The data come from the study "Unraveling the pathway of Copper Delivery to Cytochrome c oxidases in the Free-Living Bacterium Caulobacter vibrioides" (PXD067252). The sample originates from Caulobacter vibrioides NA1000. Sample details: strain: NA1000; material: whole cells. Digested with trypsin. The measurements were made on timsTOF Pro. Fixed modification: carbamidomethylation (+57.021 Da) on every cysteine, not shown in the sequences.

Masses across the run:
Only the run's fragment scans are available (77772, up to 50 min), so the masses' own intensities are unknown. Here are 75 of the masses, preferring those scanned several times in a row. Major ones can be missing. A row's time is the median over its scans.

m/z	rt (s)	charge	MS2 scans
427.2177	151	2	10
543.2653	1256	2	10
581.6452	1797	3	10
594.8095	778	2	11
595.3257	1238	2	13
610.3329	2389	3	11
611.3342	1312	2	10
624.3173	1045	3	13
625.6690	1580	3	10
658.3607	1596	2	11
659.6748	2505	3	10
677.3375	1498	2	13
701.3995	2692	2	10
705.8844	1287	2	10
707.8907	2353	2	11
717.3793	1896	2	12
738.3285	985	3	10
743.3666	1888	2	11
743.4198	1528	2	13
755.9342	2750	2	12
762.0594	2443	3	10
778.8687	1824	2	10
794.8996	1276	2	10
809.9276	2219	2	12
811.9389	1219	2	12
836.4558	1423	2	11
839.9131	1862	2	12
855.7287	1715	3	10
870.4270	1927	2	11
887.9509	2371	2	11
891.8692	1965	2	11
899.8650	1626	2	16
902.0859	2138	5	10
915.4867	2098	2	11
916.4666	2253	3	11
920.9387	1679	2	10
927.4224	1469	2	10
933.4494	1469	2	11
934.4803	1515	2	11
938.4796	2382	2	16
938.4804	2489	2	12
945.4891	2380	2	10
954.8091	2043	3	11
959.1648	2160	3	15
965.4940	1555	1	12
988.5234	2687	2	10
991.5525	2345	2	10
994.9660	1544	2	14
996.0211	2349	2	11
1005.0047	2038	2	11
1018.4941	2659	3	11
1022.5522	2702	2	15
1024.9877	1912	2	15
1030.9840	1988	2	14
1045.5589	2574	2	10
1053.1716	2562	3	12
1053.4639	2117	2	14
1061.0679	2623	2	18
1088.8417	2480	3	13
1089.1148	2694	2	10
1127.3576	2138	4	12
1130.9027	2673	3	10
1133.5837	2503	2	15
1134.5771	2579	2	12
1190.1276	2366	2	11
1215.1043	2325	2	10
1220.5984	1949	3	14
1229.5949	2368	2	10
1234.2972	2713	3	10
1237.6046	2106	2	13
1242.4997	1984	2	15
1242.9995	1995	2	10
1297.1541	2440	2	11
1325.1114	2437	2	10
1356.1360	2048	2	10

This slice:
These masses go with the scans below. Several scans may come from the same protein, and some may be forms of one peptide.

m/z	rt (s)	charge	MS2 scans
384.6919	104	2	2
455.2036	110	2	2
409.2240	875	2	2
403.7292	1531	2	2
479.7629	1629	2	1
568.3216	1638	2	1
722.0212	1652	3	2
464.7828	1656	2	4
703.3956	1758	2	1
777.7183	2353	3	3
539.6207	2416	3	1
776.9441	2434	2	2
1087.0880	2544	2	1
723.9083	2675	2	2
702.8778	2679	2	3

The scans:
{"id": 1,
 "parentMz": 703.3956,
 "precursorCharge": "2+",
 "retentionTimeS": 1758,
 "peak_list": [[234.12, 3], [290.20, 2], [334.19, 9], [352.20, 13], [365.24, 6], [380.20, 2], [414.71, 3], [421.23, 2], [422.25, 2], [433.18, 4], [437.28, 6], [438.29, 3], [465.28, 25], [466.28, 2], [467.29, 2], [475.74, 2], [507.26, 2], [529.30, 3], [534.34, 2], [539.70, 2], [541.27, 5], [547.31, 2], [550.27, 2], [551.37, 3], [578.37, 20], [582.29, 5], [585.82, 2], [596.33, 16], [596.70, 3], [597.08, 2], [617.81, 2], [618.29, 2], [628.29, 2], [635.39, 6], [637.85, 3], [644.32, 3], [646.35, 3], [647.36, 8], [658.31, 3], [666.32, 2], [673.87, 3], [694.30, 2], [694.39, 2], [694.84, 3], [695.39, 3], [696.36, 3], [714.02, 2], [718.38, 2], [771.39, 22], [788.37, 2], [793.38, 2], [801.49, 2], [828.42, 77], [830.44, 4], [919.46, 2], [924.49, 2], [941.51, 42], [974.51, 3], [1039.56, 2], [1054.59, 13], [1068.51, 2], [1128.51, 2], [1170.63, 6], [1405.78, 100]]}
Top candidate: ITHIIGPEAEGLR (90%)
Source protein: DNA 3'-5' helicase (uvrD, A0A0H3C7U0)
Assignments:
y7	771.39
y8	828.42
y8^2	414.71
y9	941.51
y10	1054.59
y11^2	596.33
b3	352.20
b4	465.28
b5	578.37
b6	635.39
y9-17	924.49
y12-18^2	637.85
b3-18	334.19
p-18^2	694.39
p	1405.78

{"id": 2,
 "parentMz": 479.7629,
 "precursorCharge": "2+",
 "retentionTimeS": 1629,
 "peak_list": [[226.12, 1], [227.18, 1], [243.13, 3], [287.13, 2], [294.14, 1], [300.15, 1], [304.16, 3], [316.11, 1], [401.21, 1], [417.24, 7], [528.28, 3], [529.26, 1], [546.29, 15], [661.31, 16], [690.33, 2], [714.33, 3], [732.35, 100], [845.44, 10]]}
Top candidate: LIADEIER (99%)
Source protein: DNA 3'-5' helicase (uvrD, A0A0H3C7U0)
Assignments:
y2	304.16
y3	417.24
y4	546.29
y5	661.31
y6	732.35
y7	845.44
b2	227.18
y2-17	287.13
y4-18	528.28
y4-17	529.26
y6-18	714.33
ADE internal	316.11

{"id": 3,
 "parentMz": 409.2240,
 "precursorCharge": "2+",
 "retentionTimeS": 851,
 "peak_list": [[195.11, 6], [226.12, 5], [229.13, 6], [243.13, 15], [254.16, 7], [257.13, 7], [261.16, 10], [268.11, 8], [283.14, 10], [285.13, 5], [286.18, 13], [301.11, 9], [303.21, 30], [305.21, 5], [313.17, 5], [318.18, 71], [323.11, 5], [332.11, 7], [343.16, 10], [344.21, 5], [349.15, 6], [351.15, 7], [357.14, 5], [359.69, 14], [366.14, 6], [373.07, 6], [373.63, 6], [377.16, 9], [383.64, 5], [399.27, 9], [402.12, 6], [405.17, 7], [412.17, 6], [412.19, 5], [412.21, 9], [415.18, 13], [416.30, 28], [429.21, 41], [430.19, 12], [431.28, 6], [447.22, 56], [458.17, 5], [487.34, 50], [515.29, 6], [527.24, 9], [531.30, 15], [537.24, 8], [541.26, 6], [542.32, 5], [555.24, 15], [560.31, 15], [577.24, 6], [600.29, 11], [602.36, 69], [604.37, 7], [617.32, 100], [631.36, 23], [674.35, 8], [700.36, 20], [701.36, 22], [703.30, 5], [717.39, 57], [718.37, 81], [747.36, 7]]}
Top candidate: VTGIEGNK (99%)
Source protein: DNA 3'-5' helicase (uvrD, A0A0H3C7U0)
Assignments:
y2	261.16
y3	318.18
y4	447.22
y5	560.31
y6	617.32
y7	718.37
y7^2	359.69
y4-18	429.21
y6-17	600.29
y7-18	700.36
y7-17	701.36
IE internal	243.13
EGN internal	301.11

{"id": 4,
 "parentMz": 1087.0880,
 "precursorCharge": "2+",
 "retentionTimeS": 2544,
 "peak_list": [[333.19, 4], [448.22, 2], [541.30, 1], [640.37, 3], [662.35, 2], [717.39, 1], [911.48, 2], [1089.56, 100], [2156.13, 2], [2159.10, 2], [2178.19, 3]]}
Top candidate: no reliable match

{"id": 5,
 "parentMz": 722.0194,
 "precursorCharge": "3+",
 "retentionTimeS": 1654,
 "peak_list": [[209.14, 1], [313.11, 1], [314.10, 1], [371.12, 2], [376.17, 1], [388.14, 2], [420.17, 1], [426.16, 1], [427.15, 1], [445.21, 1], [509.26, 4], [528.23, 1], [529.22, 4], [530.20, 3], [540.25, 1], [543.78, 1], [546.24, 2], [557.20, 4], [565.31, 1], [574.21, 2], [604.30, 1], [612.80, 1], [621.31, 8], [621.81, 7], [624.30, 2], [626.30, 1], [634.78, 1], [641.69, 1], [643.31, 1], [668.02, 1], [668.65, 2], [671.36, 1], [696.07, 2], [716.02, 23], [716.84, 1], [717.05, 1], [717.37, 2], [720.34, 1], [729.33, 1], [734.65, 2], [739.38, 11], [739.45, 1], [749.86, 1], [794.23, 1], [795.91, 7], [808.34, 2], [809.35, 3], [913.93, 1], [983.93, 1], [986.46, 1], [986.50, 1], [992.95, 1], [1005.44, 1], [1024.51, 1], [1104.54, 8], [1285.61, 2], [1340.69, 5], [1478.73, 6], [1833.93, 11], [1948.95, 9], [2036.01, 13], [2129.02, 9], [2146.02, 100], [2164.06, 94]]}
Top candidate: QSDGWIHVHSRPNEGAAFR (99%)
Source protein: histidine kinase (cckA, A0A0H3C8Q4)
Assignments:
y9^2	509.26
y10	1104.54
y11^2	621.31
y12	1340.69
y13^2	739.38
y14^2	795.91
y16	1833.93
y17	1948.95
y18	2036.01
b4	388.14
b5	574.21
y10-18^2	543.78
y11-17^2	612.80
b3-18	313.11
b3-17	314.10
b4-17	371.12
b5-17	557.20
b11-18	1285.61
b11-18^2	643.31
b18-18^2	986.46
p-18^3	716.02
p	2164.06

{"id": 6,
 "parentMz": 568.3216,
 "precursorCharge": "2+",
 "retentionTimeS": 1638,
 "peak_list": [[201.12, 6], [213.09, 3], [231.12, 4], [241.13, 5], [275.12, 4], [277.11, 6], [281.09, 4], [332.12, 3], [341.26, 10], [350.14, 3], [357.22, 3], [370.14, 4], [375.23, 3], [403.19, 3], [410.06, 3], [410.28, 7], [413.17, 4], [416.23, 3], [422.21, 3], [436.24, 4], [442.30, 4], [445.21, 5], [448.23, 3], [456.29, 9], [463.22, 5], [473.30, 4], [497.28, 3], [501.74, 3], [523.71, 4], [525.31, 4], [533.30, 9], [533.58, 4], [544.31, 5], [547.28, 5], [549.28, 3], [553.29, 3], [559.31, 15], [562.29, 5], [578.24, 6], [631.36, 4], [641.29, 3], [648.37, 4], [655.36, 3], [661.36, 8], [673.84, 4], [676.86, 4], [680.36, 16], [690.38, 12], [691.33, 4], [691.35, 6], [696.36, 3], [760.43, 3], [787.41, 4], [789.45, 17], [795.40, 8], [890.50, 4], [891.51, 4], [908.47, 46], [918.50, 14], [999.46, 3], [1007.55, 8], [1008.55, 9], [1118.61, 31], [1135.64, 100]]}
Top candidate: KVIDSFVEKA (99%)
Source protein: DNA 3'-5' helicase (uvrD, A0A0H3C7U0)
Assignments:
y6	680.36
y7	795.40
y8	908.47
y9	1007.55
b3	341.26
b4	456.29
b6	690.38
b7	789.45
b8	918.50
y2-17	201.12
b5-18	525.31
a8	890.50
p-18^2	559.31
p	1135.64
DSF internal	350.14
VEK internal	357.22
IDSF internal	463.22
y9 isotope	1008.55

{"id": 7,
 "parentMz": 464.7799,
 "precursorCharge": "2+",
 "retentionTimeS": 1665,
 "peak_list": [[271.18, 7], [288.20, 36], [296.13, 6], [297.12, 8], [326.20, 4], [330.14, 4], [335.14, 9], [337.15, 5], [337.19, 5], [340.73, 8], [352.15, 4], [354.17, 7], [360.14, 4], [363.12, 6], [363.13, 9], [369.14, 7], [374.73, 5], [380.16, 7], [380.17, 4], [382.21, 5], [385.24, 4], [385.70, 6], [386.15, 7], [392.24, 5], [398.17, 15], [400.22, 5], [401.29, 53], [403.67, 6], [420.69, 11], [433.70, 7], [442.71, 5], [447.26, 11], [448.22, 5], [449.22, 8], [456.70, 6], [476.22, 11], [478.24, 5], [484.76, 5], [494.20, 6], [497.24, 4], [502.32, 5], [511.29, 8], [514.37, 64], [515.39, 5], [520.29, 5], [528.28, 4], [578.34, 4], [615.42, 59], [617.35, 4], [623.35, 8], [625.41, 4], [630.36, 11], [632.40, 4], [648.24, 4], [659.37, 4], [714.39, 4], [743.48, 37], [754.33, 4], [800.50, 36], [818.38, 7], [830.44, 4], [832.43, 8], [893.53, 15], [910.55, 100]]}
Top candidate: QGQTLILR (99%)
Source protein: Feruloyl-CoA synthetase (CCNA_00395, A0A0H3C4G9)
Assignments:
y2	288.20
y3	401.29
y4	514.37
y5	615.42
y6	743.48
y7	800.50
b5	528.28
y2-17	271.18
y7-17^2	392.24
b3-18	296.13
b3-17	297.12
b4-17	398.17
b6-18	623.35

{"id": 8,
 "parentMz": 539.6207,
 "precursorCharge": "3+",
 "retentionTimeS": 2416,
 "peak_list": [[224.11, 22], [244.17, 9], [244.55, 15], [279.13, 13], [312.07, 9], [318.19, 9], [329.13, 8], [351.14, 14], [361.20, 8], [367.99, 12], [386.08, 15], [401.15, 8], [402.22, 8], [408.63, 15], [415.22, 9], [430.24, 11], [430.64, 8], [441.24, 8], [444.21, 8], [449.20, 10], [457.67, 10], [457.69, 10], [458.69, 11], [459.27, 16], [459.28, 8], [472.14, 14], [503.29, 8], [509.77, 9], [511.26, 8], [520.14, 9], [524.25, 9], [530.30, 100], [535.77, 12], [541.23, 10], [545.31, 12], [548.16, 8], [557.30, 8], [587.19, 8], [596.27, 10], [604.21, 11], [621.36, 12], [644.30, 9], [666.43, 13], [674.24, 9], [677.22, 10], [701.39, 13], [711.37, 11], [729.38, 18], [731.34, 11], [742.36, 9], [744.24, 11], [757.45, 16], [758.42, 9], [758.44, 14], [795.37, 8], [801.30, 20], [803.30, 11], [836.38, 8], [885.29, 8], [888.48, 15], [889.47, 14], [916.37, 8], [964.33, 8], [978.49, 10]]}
Top candidate: SQLETAVMNLAVNAR (60%)
Source protein: histidine kinase (cckA, A0A0H3C8Q4), if the peptide is right
Assignments:
y4	459.27
y5	530.30
y8	888.48
b7	729.38
b7-18	711.37

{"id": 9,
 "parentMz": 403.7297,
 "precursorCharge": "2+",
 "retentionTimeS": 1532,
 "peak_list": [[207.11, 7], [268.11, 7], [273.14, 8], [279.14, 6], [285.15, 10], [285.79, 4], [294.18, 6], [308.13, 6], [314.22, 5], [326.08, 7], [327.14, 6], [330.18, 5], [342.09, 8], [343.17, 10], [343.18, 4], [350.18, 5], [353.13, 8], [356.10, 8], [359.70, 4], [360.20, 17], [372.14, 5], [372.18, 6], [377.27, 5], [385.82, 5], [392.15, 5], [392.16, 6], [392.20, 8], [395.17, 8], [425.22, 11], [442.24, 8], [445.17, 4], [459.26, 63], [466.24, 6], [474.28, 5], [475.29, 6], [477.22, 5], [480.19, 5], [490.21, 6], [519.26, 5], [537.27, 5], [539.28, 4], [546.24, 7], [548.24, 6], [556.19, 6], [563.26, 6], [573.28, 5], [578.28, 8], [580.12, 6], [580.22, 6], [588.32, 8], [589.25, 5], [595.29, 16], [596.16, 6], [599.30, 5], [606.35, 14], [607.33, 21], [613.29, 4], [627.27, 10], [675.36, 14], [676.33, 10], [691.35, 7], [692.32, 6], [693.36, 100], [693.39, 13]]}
Top candidate: ISFVANR (95%)
Source protein: DNA 3'-5' helicase (uvrD, A0A0H3C7U0)
Assignments:
y3	360.20
y4	459.26
y5	606.35
y6	693.36
y3-17	343.17
y4-17	442.24
y6-18	675.36
y6-17	676.33
b3-18	330.18

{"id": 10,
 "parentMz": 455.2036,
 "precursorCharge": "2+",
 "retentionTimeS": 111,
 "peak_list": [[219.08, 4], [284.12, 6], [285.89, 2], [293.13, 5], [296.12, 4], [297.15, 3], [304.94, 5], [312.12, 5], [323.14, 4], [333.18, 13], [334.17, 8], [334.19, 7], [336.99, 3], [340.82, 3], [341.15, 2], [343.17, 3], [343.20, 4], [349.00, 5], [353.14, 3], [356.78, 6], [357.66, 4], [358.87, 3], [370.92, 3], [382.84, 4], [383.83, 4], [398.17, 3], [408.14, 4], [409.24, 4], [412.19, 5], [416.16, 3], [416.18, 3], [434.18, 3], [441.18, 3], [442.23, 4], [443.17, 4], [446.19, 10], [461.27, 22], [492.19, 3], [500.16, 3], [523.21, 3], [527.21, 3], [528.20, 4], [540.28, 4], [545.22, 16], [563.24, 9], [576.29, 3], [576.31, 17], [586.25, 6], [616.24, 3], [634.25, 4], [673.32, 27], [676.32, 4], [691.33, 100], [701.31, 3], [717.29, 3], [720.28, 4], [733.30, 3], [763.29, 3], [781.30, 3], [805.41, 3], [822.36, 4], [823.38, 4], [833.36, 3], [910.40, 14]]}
Top candidate: SMDDKGEK (99%)
Source protein: DNA 3'-5' helicase (uvrD, A0A0H3C7U0)
Assignments:
y3	333.18
y4	461.27
y5	576.31
y6	691.33
y7	822.36
b2	219.08
b6	634.25
b7	763.29
y6-18	673.32
b6-18	616.24
p-18^2	446.19

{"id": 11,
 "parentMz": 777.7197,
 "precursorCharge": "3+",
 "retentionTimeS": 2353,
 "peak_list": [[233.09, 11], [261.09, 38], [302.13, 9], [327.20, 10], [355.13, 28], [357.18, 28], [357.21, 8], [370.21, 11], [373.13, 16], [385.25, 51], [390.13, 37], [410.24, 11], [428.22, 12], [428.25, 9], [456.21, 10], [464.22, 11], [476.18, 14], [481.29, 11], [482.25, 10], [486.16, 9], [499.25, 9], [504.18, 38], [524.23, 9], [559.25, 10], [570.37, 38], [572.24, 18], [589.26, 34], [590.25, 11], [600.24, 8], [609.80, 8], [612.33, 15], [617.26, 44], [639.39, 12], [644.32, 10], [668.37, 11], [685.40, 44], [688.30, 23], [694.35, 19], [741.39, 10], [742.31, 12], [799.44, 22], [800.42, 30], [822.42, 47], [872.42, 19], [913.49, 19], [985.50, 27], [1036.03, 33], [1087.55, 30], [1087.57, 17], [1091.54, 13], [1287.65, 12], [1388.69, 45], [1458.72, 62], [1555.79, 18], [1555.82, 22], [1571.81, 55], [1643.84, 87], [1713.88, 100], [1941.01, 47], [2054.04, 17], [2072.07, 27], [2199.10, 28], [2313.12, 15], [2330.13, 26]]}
Top candidate: not identified
Seems to contain ions of: MEENLAALATAETWDNGKPIR/3 at m/z 777.39, with b2 261.09, y3 385.25, b3 390.13, b4 504.18, y5 570.37, b5 617.26, b6 688.30, y7 799.44, b8 872.42, y16 1713.88, y18 1941.01, y20 2199.10

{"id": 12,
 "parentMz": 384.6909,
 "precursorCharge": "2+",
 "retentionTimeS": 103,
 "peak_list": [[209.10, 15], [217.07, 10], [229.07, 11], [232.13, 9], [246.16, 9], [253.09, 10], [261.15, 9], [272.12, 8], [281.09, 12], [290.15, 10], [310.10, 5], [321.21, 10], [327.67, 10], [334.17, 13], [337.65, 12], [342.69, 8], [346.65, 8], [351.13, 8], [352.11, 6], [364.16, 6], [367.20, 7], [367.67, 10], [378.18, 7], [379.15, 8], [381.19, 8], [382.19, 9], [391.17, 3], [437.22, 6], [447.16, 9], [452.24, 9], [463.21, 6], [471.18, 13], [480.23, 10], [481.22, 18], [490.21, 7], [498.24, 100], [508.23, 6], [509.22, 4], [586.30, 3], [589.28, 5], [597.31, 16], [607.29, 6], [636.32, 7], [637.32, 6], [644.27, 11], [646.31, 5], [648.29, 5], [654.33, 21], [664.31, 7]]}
Top candidate: NGVDHAR (95%)
Source protein: Feruloyl-CoA synthetase (CCNA_00395, A0A0H3C4G9)
Assignments:
y2	246.16
y4	498.24
y5	597.31
y6	654.33
y6^2	327.67
y4-18	480.23
y4-17	481.22
y6-18	636.32
GVD internal	272.12

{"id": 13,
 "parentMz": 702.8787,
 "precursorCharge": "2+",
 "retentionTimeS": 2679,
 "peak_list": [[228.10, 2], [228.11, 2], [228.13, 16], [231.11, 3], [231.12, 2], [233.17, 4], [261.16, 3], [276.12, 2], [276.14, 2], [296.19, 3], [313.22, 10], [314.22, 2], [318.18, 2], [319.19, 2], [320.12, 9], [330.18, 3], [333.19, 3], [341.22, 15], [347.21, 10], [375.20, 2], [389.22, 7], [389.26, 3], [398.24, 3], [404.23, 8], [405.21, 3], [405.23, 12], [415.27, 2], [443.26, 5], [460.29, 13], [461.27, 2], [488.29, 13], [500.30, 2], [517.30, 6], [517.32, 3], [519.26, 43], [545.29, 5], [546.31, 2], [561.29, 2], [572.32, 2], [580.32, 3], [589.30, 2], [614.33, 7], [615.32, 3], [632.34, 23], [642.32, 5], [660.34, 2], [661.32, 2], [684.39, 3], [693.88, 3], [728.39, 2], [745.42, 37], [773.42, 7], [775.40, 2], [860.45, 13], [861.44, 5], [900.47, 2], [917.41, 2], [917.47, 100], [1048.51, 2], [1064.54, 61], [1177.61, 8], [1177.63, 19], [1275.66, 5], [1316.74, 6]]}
Top candidate: AGVLFGDLIDAASR (99%)
Source protein: histidine kinase (cckA, A0A0H3C8Q4)
Assignments:
y3	333.19
y4	404.23
y5	519.26
y6	632.34
y7	745.42
y8	860.45
y9	917.47
y10	1064.54
y11	1177.63
b3	228.13
b4	341.22
b5	488.29
b7	660.34
b8	773.42
y6-18	614.33
y6-17	615.32
y7-17	728.39
y11-18^2	580.32
b7-18	642.32
a4	313.22
a5	460.29
p-18^2	693.88
LFG internal	318.18
FGD internal	320.12

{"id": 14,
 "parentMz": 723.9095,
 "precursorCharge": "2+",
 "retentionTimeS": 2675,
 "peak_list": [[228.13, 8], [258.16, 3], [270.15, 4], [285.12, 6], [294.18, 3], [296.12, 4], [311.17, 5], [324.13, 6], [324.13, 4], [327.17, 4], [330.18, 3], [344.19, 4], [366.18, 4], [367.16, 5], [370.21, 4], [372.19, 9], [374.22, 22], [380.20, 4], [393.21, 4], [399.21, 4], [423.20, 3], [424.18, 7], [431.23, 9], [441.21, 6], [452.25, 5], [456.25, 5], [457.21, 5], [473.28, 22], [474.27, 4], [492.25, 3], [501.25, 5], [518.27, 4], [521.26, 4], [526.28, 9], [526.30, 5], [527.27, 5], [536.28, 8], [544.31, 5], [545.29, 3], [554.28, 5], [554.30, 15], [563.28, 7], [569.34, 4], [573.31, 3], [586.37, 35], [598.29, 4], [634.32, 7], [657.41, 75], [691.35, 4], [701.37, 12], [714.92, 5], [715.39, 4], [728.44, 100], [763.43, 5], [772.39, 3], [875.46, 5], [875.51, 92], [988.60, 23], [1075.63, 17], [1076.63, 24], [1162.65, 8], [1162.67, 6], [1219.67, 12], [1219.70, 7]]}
Top candidate: GVAGSSLFAALVQAR (99%)
Source protein: histidine kinase (cckA, A0A0H3C8Q4)
Assignments:
y3	374.22
y4	473.28
y5	586.37
y6	657.41
y7	728.44
y8	875.51
y9	988.60
y10	1075.63
y11	1162.65
y12	1219.67
b3	228.13
b5	372.19
y4-17	456.25
y5-17	569.34
b6-18	441.21
b7-18	554.30
b8-18	701.37
b9-18	772.39
a5	344.19
p-17^2	715.39

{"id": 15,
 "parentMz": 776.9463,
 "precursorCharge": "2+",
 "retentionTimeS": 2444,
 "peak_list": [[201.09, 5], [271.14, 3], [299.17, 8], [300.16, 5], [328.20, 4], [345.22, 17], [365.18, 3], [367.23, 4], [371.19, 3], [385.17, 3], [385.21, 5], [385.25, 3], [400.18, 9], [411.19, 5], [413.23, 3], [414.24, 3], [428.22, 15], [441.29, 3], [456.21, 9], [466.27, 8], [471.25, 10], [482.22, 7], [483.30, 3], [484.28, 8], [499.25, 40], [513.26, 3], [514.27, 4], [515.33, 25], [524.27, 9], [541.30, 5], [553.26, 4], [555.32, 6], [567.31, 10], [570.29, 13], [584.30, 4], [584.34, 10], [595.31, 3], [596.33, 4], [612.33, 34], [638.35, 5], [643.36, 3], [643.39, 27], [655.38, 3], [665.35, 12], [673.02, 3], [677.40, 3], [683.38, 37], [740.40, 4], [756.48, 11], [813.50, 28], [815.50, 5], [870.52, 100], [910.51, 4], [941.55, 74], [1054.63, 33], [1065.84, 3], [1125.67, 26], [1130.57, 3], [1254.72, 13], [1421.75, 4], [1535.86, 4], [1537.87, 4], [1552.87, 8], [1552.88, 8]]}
Top candidate: AQVEALAGGLQGLGLR (99%)
Source protein: Feruloyl-CoA synthetase (CCNA_00395, A0A0H3C4G9)
Assignments:
y3	345.22
y5	515.33
y6	643.39
y7	756.48
y8	813.50
y9	870.52
y10	941.55
y11	1054.63
y12	1125.67
y13	1254.72
y14^2	677.40
b3	299.17
b4	428.22
b5	499.25
b6	612.33
b7	683.38
b8	740.40
b10	910.51
y3-17	328.20
y4-17	441.29
b4-17	411.19
b5-17	482.22
b6-17	595.31
a6	584.34
a7	655.38
p	1552.88
EA internal	201.09
VEA internal	300.16
EALA internal	385.21

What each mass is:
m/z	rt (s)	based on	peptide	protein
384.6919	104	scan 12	NGVDHAR	Feruloyl-CoA synthetase (A0A0H3C4G9)
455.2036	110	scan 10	SMDDKGEK	uvrD
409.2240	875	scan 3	VTGIEGNK	uvrD
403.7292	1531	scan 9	ISFVANR	uvrD
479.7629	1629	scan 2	LIADEIER	uvrD
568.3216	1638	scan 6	KVIDSFVEKA	uvrD
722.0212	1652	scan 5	QSDGWIHVHSRPNEGAAFR	cckA
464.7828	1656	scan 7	QGQTLILR	Feruloyl-CoA synthetase (A0A0H3C4G9)
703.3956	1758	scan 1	ITHIIGPEAEGLR	uvrD
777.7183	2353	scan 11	unknown	-
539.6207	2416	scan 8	SQLETAVMNLAVNAR (uncertain)	cckA, if the peptide is right
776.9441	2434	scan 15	AQVEALAGGLQGLGLR	Feruloyl-CoA synthetase (A0A0H3C4G9)
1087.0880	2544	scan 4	unknown	-
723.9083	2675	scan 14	GVAGSSLFAALVQAR	cckA
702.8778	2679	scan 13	AGVLFGDLIDAASR	cckA

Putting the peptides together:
- Scans 1, 2, 3, 6, 9 and 10: 6 peptides of DNA 3'-5' helicase (uvrD, A0A0H3C7U0). These scans cover residues 107-119, 368-375, 611-618, 640-646, 777-784 and 796-805 of its 805 residues.
- Scans 5, 13 and 14: 3 peptides of histidine kinase (cckA, A0A0H3C8Q4). These scans cover residues 122-136, 236-249 and 519-537 of its 691 residues. Scan 8 may belong here too.
- Scans 7, 12 and 15: 3 peptides of Feruloyl-CoA synthetase (CCNA_00395, A0A0H3C4G9). These scans cover residues 26-33, 80-95 and 106-112 of its 596 residues.